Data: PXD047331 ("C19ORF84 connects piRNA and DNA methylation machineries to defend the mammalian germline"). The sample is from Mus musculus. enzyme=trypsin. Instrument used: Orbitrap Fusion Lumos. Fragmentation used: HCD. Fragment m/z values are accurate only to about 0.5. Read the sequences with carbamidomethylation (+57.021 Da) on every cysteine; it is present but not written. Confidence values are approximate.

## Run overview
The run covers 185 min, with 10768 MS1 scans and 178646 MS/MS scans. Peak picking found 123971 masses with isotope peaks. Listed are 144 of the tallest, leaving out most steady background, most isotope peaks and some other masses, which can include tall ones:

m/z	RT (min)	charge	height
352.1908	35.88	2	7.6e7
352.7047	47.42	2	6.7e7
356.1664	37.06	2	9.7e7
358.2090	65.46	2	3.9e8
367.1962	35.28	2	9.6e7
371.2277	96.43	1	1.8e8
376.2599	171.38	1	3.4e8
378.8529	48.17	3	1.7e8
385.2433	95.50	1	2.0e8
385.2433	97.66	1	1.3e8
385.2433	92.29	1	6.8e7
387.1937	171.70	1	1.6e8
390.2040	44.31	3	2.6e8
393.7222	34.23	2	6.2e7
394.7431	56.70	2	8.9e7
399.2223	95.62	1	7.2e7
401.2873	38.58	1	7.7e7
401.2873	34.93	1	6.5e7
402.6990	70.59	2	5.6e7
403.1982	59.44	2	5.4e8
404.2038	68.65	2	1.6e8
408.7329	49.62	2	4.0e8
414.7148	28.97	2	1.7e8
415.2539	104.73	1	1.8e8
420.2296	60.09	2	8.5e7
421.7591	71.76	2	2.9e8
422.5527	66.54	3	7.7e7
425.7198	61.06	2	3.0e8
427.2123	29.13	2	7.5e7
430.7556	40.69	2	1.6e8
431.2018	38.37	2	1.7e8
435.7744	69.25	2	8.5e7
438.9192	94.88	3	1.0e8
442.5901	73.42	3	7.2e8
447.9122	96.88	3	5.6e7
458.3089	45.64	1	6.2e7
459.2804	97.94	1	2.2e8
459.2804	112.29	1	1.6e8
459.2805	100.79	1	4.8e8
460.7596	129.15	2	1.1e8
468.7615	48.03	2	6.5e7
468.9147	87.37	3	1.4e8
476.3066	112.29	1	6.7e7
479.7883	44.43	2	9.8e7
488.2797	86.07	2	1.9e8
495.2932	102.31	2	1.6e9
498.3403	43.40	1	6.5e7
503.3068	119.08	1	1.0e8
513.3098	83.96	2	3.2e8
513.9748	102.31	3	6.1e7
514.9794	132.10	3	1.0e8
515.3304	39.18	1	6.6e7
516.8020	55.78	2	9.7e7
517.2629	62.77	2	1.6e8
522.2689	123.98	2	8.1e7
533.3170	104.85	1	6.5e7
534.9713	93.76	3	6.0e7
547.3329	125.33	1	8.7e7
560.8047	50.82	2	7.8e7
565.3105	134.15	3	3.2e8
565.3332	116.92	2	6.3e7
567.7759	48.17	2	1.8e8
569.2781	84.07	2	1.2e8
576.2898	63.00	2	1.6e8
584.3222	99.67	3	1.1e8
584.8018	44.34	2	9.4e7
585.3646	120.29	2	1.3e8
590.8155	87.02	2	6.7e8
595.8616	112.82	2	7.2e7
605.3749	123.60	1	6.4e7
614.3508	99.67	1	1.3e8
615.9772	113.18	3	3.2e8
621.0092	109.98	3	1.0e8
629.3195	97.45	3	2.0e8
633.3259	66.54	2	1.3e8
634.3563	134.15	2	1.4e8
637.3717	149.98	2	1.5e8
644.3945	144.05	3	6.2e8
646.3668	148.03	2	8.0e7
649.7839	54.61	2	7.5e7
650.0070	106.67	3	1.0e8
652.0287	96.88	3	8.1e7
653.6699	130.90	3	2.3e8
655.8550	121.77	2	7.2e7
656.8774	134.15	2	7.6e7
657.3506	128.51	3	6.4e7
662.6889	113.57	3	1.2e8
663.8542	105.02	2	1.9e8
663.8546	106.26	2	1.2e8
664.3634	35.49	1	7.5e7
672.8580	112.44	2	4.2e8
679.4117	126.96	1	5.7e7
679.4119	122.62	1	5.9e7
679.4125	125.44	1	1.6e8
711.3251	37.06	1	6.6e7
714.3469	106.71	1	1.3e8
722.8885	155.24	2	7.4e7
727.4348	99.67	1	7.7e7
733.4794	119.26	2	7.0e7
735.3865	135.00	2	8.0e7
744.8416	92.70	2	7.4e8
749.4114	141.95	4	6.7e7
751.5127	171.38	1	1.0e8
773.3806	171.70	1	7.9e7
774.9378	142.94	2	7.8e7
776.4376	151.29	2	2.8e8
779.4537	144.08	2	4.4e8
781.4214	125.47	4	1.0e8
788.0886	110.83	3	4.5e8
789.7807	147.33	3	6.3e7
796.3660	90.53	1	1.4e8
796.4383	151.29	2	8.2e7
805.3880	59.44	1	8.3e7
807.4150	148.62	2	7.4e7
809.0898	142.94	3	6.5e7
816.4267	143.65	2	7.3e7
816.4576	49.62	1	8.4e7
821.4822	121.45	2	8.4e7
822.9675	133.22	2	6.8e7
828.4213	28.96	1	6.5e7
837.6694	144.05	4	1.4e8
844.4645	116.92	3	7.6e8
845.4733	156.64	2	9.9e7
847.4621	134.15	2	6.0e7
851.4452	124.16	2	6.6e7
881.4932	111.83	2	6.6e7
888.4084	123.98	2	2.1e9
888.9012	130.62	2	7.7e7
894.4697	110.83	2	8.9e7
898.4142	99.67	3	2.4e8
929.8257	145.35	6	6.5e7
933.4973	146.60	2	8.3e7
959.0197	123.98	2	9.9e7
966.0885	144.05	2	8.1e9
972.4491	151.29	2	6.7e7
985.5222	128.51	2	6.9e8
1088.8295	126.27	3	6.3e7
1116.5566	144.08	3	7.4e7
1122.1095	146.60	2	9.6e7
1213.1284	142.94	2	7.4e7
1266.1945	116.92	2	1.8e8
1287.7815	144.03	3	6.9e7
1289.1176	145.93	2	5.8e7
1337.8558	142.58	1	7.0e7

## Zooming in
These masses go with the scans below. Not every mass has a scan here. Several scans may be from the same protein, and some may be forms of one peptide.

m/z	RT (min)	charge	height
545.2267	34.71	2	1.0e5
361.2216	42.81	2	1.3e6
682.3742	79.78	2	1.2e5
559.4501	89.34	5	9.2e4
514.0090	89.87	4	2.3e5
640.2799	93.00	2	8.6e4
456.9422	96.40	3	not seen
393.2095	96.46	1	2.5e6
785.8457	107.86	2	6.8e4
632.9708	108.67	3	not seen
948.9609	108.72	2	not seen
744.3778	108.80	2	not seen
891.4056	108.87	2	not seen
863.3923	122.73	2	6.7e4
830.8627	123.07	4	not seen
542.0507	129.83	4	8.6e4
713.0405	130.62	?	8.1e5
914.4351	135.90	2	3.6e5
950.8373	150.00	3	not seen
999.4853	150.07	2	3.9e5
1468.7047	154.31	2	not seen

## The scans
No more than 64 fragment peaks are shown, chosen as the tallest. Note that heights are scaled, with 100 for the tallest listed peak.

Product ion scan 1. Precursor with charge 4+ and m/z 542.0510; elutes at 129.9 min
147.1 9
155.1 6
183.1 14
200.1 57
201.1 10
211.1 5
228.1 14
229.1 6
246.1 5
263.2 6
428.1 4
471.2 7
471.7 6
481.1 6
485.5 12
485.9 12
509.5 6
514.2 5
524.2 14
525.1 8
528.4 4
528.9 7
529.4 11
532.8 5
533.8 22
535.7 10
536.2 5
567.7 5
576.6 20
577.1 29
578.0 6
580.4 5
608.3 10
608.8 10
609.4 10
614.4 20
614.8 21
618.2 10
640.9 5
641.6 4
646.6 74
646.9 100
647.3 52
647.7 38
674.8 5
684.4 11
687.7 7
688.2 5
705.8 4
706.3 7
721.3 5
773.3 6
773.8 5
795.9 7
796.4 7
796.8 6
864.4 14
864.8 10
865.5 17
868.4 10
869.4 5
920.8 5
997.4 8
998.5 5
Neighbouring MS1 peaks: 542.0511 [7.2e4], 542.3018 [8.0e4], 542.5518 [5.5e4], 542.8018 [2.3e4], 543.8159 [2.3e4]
Assignment: NLPLHELITHEFINTFVK, 99%
Protein: Ribonuclease P protein subunit p40 (Rpp40, Q8R1F9)
Annotation: y1 147.1 | a2 200.1 | b2-17 211.1 | b2 228.1 | y2 246.1 | y9^2+ 567.7 | y5 608.3 | y15^3+ 614.4 | y10^2+ 618.2 | y16^3+ 646.9 | y11^2+ 674.8 | y17^3+ 684.4 | y6 721.3 | y13^2+ 795.9 | y14^2+ 864.4 | y7 868.4 | y7 M+1 869.4 | y8 997.4 | y8 M+1 998.5

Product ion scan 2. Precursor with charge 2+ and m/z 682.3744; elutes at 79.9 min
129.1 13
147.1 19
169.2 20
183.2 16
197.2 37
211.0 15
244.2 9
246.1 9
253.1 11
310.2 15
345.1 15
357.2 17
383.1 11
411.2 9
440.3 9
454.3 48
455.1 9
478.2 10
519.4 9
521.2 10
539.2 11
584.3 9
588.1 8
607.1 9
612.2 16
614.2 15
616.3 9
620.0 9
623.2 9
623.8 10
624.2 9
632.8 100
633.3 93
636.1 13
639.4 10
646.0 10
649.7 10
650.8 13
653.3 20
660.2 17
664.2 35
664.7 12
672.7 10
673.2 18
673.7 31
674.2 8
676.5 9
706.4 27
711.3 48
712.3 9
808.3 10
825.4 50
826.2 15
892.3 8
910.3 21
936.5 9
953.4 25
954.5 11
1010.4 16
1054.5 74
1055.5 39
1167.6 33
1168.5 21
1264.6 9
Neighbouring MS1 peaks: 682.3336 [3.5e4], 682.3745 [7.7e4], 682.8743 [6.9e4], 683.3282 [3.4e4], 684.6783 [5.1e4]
Assignment: VPITQNPCPPLK, 99%
Protein: Ig-like domain-containing protein (Q9D8L4)
Annotation: y1-18 129.1 | y1 147.1 | a2 169.2 | b2 197.2 | b3 310.2 | y3 357.2 | b4 411.2 | y4 454.3 | b5-18 521.2 | b5 539.2 | y10^2+ 584.3 | y5 614.2 | y11^2+ 632.8 | b6 653.3 | parent-18^2+ 673.7 | y6 711.3 | y6 M+1 712.3 | y7-17 808.3 | y7 825.4 | y7 M+1 826.2 | b8-18 892.3 | b8 910.3 | y8 953.4 | y8 M+1 954.5 | y9 1054.5 | y9 M+1 1055.5 | y10 1167.6 | y10 M+1 1168.5 | y11 1264.6

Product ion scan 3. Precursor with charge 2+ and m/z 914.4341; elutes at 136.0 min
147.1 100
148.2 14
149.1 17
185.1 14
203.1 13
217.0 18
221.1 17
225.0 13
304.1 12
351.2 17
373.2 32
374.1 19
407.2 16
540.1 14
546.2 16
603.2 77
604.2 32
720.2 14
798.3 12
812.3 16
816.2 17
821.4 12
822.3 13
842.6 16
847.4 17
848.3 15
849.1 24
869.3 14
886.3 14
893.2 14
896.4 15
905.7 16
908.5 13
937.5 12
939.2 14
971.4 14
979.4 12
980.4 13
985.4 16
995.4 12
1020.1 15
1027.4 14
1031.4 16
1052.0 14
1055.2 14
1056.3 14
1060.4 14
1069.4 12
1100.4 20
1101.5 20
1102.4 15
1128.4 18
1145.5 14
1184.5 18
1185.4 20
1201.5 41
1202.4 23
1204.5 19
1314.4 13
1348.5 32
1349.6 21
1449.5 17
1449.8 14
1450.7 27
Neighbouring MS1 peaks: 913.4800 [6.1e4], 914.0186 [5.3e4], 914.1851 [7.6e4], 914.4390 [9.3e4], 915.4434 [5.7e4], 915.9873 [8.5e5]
Assignment: ASGYTFTDYYINWVK, 95%
Protein: Ig-like domain-containing protein (Q9D8L4)
Annotation: y1 147.1 | y4 546.2 | y6 822.3 | y7 985.4 | y8 1100.4 | y9 1201.5 | y9 M+1 1202.4 | y10 1348.5 | y10 M+1 1349.6 | y11 1449.5

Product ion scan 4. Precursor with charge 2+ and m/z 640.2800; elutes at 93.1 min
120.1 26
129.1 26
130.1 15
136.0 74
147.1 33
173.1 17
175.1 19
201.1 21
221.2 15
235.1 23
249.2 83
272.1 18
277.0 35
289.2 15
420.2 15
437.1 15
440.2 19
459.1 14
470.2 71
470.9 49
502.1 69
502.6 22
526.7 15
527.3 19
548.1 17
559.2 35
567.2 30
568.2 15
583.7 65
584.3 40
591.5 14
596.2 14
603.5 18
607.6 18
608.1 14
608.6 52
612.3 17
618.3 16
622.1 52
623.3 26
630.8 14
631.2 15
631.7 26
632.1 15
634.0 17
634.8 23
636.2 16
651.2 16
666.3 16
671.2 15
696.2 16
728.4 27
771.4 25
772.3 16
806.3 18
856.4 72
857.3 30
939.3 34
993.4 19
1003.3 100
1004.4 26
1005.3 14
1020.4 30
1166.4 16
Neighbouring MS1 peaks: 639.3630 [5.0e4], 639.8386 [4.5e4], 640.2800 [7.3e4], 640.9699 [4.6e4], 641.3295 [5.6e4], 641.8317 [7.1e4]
Assignment: LYM[Oxidation]CEFCLK, 99%
Protein: Histone acetyltransferase KAT7 (Kat7, Q5SVQ0)
Annotation: immonium F 120.1 | y1-18 129.1 | immonium Y 136.0 | y1 147.1 | a2 249.2 | b2 277.0 | y3 420.2 | y7^2+ 502.1 | y4 567.2 | y4 M+1 568.2 | y8^2+ 583.7 | b4 584.3 | parent-18^2+ 631.2 | y5 696.2 | y6 856.4 | y6 M+1 857.3 | y7 1003.3 | y7 M+1 1004.4 | b7 1020.4 | y8 1166.4

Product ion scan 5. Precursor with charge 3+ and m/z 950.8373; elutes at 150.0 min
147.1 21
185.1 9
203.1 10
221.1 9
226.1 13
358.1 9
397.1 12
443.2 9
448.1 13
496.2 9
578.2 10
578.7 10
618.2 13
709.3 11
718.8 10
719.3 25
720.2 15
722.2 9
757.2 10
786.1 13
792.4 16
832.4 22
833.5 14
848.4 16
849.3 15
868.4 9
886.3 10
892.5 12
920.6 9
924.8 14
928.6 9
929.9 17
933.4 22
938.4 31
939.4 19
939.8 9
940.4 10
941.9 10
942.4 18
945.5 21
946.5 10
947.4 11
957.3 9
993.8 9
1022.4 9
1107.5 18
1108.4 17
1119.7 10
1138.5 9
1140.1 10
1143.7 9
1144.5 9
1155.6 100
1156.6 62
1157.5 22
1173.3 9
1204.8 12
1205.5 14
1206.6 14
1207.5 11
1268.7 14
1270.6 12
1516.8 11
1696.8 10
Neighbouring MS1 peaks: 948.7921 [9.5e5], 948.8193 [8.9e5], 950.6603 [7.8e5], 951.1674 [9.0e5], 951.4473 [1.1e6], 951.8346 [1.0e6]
Assignment: CGPKPPPGFPGLETM[Oxidation]LPLLLTAVSEGR, 99%
Protein: Multifunctional protein CAD (Cad, B2RQC6)
Annotation: b4 443.2 | y4 448.1 | y11^2+ 578.2 | y6 618.2 | b14-18^2+ 709.3 | b14^2+ 718.8 | y7 719.3 | y7 M+1 720.2 | b15^2+ 792.4 | y8 832.4 | y8 M+1 833.5 | b16^2+ 848.4 | b9 938.4 | b9 M+1 939.4 | y9 945.5 | y9 M+1 946.5 | y18^2+ 957.3 | y21^2+ 1107.5 | b22-18^2+ 1143.7 | y11 1155.6 | y11 M+1 1156.6 | y23^2+ 1204.8 | b12 1205.5 | y12 1268.7 | y14 1516.8

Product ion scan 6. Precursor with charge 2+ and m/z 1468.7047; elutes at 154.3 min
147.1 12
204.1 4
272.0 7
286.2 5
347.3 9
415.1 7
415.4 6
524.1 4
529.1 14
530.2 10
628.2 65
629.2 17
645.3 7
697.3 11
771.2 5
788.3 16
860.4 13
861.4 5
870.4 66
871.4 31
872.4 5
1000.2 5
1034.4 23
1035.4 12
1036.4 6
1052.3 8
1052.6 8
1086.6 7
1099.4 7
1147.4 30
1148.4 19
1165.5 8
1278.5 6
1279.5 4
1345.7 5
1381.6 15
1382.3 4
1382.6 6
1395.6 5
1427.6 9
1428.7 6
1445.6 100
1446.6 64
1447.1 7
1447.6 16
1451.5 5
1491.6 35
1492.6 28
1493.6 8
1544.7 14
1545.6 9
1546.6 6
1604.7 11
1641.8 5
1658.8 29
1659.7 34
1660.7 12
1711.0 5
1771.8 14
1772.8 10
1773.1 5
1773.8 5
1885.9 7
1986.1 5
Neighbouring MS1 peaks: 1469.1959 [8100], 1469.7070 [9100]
Assignment: [Acetyl]-TAAENVCYTLINVPM[Oxidation]DSEPPSEISLK, 99%
Protein: Coatomer subunit beta (Copb1, Q9JIF7)
Annotation: y1 147.1 | b3 286.2 | y3 347.3 | b4 415.1 | b5 529.1 | b6 628.2 | b6 M+1 629.2 | b7-17 771.2 | b7 788.3 | y8 870.4 | y8 M+1 871.4 | b9-18 1034.4 | b9 1052.3 | y10 1086.6 | b10-18 1147.4 | b10 1165.5 | b11 1278.5 | b11 M+1 1279.5 | y13-18 1427.6 | y13 1445.6 | y13 M+1 1446.6 | b13 1491.6 | b13 M+1 1492.6 | y14 1544.7 | y14 M+1 1545.6 | y15-17 1641.8 | y15 1658.8 | y15 M+1 1659.7 | y16 1771.8 | y16 M+1 1772.8 | y18 1986.1

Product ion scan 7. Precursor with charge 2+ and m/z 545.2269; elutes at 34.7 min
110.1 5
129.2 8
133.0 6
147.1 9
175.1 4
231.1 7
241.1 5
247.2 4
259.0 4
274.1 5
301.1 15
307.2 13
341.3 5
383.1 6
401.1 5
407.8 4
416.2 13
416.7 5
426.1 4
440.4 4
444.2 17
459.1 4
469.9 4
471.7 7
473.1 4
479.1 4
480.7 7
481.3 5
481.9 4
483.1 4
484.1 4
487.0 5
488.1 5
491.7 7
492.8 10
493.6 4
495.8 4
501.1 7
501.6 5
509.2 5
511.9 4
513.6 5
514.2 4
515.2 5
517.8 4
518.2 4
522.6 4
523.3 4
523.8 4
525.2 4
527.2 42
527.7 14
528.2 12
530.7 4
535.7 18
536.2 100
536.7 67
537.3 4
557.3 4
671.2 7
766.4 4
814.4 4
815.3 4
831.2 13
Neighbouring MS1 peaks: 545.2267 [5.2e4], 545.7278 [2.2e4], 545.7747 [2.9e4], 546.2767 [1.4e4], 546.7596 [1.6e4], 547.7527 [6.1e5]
Assignment: EECNIHCK, 99%
Protein: Activity-dependent neuroprotector homeobox protein (Adnp, Q9Z103)
Annotation: immonium H 110.1 | y1-18 129.2 | y1 147.1 | a2 231.1 | b2-18 241.1 | b2 259.0 | y2 307.2 | b3-18 401.1 | y6^2+ 416.2 | y3-18 426.1 | y3 444.2 | parent-18^2+ 536.2 | y4 557.3 | y6-17 814.4 | y6 831.2

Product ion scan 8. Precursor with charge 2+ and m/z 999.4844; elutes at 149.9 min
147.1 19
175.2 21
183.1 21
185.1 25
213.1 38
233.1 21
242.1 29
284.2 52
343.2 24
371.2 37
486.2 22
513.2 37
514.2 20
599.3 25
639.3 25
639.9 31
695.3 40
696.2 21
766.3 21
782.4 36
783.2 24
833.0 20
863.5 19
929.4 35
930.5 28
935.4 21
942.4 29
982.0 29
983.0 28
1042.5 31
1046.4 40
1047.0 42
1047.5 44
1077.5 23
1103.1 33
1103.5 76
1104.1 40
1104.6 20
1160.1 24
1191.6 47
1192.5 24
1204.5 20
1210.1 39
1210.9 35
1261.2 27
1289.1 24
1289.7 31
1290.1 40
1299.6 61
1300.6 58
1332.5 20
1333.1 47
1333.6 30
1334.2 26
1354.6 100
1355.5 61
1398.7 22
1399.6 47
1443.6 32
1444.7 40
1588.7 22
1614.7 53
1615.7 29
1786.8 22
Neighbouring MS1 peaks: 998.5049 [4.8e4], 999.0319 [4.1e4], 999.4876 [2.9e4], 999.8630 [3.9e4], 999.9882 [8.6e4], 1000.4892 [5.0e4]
Assignment: ATENDIYNFFSPLN[Deamidated]PVR, 95%
Protein: Heterogeneous nuclear ribonucleoprotein H (Hnrnph1, O35737) (or a close relative)
Annotation: y1 175.2 | b3-18 284.2 | y3 371.2 | y4 486.2 | b5-18 513.2 | y5 599.3 | y7-17 766.3 | y9 1077.5 | y10 1191.6 | y10 M+1 1192.5 | y11 1354.6 | y11 M+1 1355.5 | b12 1399.6

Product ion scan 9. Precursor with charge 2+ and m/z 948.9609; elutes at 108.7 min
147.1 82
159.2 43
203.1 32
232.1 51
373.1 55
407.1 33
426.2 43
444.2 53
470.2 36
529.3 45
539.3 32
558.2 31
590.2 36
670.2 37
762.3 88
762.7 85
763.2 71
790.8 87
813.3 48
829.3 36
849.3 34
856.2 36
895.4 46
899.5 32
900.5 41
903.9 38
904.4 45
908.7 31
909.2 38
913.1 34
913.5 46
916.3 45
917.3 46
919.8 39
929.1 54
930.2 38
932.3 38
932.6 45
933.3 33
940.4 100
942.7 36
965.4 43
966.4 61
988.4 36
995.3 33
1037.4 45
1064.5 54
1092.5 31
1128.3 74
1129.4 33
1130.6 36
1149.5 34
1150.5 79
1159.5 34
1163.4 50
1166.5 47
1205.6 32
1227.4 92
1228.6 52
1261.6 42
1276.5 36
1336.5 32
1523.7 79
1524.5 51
Assignment: SPTTGIIVSDLTM[Oxidation]EM[Oxidation]NR, 70%; alternatively TGLTPLM[Oxidation]EAASGGYAEVGR as its M+1 isotope, 15%
More than one peptide fits the precursor and some of the fragments.
Protein: Processing of 1, ribonuclease P/MRP family, (S. cerevisiae) (Pop1, Q8K205), if the peptide is right
Annotation for the first candidate: b5-18 426.2 | b5 444.2 | b6-18 539.3 | b7 670.2 | y6 813.3 | y9 1128.3 | y9 M+1 1129.4 | y10 1227.4 | y10 M+1 1228.6

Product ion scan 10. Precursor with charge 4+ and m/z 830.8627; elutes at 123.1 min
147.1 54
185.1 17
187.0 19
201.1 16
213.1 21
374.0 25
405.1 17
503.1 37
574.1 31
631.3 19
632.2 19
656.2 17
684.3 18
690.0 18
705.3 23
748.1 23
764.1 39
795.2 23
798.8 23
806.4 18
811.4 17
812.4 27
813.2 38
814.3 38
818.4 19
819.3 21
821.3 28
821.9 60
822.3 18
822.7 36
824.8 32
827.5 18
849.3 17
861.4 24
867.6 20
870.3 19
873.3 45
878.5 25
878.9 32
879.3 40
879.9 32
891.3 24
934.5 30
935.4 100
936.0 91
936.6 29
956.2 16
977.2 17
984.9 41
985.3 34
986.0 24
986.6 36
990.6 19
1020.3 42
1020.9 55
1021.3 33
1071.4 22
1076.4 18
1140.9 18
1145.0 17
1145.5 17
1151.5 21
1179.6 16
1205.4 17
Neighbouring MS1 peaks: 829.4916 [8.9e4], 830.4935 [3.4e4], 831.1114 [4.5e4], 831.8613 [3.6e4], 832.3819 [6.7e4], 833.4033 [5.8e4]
Assignment: EDM[Oxidation]EALWENM[Oxidation]AVIDCFASDHAPHTLEEK, 90%
Protein: Multifunctional protein CAD (Cad, B2RQC6)
Annotation: y1 147.1 | b3-18 374.0 | y3 405.1 | b4-18 503.1 | b5-18 574.1 | b6 705.3 | y14^2+ 821.3 | y15^2+ 879.3 | b7 891.3 | y16^2+ or b24^3+ 935.4 | y25^3+ 977.2 | y17^2+ 985.3 | b8 or y18^2+ 1020.3 | y20^2+ 1151.5

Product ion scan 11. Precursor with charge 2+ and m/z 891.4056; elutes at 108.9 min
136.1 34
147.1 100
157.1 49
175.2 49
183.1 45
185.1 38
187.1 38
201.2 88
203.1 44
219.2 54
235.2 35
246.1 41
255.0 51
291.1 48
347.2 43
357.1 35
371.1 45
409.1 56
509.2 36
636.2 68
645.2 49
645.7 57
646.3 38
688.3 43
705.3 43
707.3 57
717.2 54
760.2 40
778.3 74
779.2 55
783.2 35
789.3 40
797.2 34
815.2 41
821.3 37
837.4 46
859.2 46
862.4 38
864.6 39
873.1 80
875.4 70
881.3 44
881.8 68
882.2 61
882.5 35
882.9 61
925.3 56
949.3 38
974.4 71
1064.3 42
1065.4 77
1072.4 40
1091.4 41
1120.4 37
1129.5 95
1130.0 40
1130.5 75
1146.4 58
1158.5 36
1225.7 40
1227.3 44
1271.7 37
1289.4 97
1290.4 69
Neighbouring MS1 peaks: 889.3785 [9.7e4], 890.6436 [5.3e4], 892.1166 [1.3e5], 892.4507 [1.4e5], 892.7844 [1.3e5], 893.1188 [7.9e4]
Assignment: no peptide assigned

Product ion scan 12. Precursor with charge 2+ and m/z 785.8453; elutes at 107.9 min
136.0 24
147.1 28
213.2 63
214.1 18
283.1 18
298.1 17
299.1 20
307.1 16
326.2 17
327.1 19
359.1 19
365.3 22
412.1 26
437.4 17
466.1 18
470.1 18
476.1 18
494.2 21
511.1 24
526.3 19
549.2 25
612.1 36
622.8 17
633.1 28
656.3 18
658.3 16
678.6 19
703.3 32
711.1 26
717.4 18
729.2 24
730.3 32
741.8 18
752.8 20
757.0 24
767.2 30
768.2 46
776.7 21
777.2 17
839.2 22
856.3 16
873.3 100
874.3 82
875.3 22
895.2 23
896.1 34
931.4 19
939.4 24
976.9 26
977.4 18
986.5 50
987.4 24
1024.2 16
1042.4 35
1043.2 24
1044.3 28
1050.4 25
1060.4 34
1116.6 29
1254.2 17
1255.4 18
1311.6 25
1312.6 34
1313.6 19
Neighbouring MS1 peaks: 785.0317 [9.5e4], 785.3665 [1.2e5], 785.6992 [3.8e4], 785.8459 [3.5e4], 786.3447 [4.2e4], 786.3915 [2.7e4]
Assignment: [Gln->pyro-Glu]-QADNVEQAVYYCK, 99%
Protein: Activity-dependent neuroprotector homeobox protein (Adnp, Q9Z103)
Annotation: immonium Y 136.0 | y1 147.1 | b3 298.1 | y2 307.1 | b4 412.1 | y7^2+ 466.1 | y3 470.1 | b5-17 494.2 | b5 511.1 | y4 633.1 | y12^2+ 730.3 | b7 768.2 | parent-18^2+ 776.7 | b8 839.2 | y7 931.4 | y8 1060.4

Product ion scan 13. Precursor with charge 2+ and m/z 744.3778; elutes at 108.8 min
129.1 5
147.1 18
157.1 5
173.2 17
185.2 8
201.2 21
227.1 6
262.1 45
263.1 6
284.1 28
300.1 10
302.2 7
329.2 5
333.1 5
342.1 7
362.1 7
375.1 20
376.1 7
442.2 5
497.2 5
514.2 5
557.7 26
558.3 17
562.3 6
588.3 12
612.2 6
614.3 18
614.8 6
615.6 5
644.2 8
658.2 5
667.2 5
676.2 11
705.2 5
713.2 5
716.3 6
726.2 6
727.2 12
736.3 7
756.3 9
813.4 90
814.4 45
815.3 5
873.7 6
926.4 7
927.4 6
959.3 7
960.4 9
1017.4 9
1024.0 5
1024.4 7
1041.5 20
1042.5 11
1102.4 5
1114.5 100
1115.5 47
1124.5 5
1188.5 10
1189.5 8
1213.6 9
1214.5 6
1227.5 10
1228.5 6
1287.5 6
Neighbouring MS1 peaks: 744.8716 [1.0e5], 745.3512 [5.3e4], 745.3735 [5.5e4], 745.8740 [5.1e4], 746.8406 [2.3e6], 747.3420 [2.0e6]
Assignment: SLVM[Oxidation]DIGPYYSVK, 99%
Protein: Ribonuclease P protein subunit p40 (Rpp40, Q8R1F9)
Annotation: y1-18 129.1 | y1 147.1 | a2 173.2 | b2 201.2 | b3 300.1 | y3 333.1 | b5 562.3 | y11^2+ 644.2 | b6-17 658.2 | y6 756.3 | y7 813.4 | y7 M+1 814.4 | y8 926.4 | y9-17 1024.4 | y9 1041.5 | y9 M+1 1042.5 | y10 1188.5 | y10 M+1 1189.5 | y11 1287.5

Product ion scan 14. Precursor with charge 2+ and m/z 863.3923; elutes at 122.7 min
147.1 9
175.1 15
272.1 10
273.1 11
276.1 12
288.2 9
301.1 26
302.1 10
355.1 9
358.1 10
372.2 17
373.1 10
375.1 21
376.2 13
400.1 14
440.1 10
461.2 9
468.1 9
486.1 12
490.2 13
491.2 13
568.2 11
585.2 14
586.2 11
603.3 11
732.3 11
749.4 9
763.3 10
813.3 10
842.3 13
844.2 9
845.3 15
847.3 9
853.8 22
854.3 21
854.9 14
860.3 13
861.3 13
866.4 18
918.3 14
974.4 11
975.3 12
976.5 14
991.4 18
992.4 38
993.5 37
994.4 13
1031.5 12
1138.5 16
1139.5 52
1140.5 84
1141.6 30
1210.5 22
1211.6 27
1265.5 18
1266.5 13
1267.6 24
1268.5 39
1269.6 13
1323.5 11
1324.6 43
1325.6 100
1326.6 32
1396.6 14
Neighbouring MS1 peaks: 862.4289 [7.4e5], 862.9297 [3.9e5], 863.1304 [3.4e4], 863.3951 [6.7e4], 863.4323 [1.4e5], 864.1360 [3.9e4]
Assignment: DCGQSFLDDTVIAER, 90%
Protein: Paternally-expressed gene 3 protein (Peg3, Q3URU2)
Annotation: y1 175.1 | b2 276.1 | y3-17 358.1 | y3 375.1 | b4 461.2 | parent-18^2+ 854.3 | y8 918.3 | y9 1031.5 | b10 1139.5 | y11 1265.5 | y11 M+1 1266.5

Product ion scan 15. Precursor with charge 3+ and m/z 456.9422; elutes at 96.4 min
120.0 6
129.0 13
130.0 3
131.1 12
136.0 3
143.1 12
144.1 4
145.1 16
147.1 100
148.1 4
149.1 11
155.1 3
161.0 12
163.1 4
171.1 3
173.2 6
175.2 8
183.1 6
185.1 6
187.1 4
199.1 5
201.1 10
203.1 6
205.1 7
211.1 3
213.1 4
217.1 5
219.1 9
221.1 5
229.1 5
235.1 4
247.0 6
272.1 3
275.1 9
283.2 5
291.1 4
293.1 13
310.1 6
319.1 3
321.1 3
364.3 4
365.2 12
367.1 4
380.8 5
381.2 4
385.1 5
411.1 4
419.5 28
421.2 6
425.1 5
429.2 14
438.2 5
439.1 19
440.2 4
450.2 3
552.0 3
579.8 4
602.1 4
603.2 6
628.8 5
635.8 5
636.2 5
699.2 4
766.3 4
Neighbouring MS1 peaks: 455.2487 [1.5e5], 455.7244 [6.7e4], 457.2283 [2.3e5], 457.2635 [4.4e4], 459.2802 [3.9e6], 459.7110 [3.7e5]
Assignment: LPGLIDVHVHLR, 65%
Protein: Multifunctional protein CAD (Cad, B2RQC6), if the peptide is right
Annotation: y2^2+ 145.1 | y1 175.2 | a2 183.1 | b2 211.1 | y11^3+ 419.5 | y3 425.1 | y7-18^2+ 429.2

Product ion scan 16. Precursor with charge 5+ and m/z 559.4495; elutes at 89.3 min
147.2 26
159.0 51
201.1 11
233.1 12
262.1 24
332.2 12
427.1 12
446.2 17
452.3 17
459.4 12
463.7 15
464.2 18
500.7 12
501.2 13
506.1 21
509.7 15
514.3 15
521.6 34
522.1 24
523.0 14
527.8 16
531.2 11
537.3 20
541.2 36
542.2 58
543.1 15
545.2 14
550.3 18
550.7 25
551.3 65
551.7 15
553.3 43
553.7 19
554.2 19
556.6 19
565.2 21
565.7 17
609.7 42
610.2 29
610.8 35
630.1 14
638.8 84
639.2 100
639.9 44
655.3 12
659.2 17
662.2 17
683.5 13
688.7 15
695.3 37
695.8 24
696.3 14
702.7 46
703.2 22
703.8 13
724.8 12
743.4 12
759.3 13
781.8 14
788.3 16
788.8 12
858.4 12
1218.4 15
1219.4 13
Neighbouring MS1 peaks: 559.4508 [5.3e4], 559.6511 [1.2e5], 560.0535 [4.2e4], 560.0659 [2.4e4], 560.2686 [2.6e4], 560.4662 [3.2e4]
Assignment: VKHEM[Oxidation]DFDAEWLFENHDEKDSR, 90%
Protein: Activity-dependent neuroprotector homeobox protein (Adnp, Q9Z103)
Annotation: immonium W 159.0 | y2 262.1 | b7^2+ 452.3 | y11^3+ 464.2 | b8^2+ 509.7 | b9^2+ 545.2 | b10^2+ 609.7 | y10^2+ 639.2 | y11^2+ 695.3 | b11^2+ 702.7 | b12^2+ 759.3 | y12^2+ 788.3 | b10 1218.4 | b10 M+1 1219.4

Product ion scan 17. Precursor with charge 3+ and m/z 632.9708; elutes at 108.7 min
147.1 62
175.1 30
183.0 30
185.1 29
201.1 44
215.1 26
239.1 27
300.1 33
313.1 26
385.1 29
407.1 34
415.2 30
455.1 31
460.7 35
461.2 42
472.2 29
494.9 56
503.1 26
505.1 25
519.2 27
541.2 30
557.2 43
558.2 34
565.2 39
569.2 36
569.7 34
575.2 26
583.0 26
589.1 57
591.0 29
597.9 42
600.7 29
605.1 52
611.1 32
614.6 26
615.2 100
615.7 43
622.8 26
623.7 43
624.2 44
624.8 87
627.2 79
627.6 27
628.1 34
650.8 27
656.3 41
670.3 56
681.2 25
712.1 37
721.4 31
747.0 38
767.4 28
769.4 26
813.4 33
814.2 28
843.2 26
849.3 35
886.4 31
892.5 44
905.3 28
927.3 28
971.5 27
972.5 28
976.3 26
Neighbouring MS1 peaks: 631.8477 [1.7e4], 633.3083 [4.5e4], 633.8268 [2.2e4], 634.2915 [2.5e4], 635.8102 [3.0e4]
Assignment: SPTTGIIVSDLTM[Oxidation]EM[Oxidation]NR, 99%
Protein: Processing of 1, ribonuclease P/MRP family, (S. cerevisiae) (Pop1, Q8K205)
Annotation: y1 175.1 | b2 185.1 | b8^2+ 385.1 | b6 557.2 | y4 565.2 | y10^2+ 614.6 | parent-18^3+ 627.2 | b7 670.3 | y5 712.1 | b8 769.4 | y6 813.4 | y16^2+ 905.3 | b10 971.5

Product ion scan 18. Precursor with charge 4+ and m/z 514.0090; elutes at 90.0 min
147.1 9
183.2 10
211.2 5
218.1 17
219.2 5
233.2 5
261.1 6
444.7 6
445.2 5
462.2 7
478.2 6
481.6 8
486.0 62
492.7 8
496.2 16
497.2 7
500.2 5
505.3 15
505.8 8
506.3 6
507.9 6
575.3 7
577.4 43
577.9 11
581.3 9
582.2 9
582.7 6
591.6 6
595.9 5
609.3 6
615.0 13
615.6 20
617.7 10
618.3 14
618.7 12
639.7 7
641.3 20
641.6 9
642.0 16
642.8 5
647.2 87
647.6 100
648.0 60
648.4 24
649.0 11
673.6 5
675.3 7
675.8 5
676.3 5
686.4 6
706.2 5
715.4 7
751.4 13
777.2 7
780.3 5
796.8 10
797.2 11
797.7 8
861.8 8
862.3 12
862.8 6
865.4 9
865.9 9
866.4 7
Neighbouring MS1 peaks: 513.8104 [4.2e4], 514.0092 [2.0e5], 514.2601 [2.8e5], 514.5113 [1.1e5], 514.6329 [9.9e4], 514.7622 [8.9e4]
Assignment: IPLHNEDAFQHGISFEAK, 99%
Protein: Carboxyl-terminal PDZ ligand of neuronal nitric oxide synthase protein (Nos1ap, Q9D3A8)
Annotation: y1 147.1 | a2 183.2 | b2 211.2 | y2 218.1 | b5 575.3 | y15^3+ 577.4 | y5 581.3 | y10^2+ 582.2 | y11^2+ 617.7 | y17^3+ 647.6 | y12^2+ 675.3 | b6-18 686.4 | y7 751.4 | y14^2+ 797.2 | y15^2+ 865.9

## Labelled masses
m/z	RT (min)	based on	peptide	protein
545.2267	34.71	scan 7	EECNIHCK	Adnp
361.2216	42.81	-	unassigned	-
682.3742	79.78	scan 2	VPITQNPCPPLK	Ig-like domain-containing protein (Q9D8L4)
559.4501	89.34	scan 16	VKHEM[Oxidation]DFDAEWLFENHDEKDSR	Adnp
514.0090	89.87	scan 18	IPLHNEDAFQHGISFEAK	Nos1ap
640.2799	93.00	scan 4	LYM[Oxidation]CEFCLK	Kat7
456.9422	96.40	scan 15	LPGLIDVHVHLR (uncertain)	Cad, if the peptide is right
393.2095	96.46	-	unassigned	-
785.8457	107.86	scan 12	[Gln->pyro-Glu]-QADNVEQAVYYCK	Adnp
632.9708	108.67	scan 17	SPTTGIIVSDLTM[Oxidation]EM[Oxidation]NR	Pop1
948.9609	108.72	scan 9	SPTTGIIVSDLTM[Oxidation]EM[Oxidation]NR (uncertain)	Pop1, if the peptide is right
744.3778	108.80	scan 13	SLVM[Oxidation]DIGPYYSVK	Rpp40
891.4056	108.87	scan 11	unassigned	-
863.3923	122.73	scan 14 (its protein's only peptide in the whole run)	DCGQSFLDDTVIAER	Peg3 (rests on one peptide)
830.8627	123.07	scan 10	EDM[Oxidation]EALWENM[Oxidation]AVIDCFASDHAPHTLEEK	Cad
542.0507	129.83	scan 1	NLPLHELITHEFINTFVK	Rpp40
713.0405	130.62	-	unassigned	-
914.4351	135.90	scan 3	ASGYTFTDYYINWVK	Ig-like domain-containing protein (Q9D8L4)
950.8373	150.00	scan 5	CGPKPPPGFPGLETM[Oxidation]LPLLLTAVSEGR	Cad
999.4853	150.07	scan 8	ATENDIYNFFSPLN[Deamidated]PVR	Hnrnph1 (or a close relative)
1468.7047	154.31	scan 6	[Acetyl]-TAAENVCYTLINVPM[Oxidation]DSEPPSEISLK	Copb1

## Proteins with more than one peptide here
- Scans 1 and 13: 2 peptides of Ribonuclease P protein subunit p40 (Rpp40, Q8R1F9). These scans cover residues 58-88 of its 363 residues.
- Scans 2 and 3: 2 peptides of Ig-like domain-containing protein (Q9D8L4). These scans cover residues 43-57 and 239-250 of its 473 residues.
- Scans 5 and 10: 2 peptides of Multifunctional protein CAD (Cad, B2RQC6). These scans cover residues 1668-1722 of its 2225 residues. Scan 15 may belong here too.
- Scans 7, 12 and 16: 3 peptides of Activity-dependent neuroprotector homeobox protein (Adnp, Q9Z103). These scans cover residues 156-168, 217-224 and 833-854 of its 1108 residues.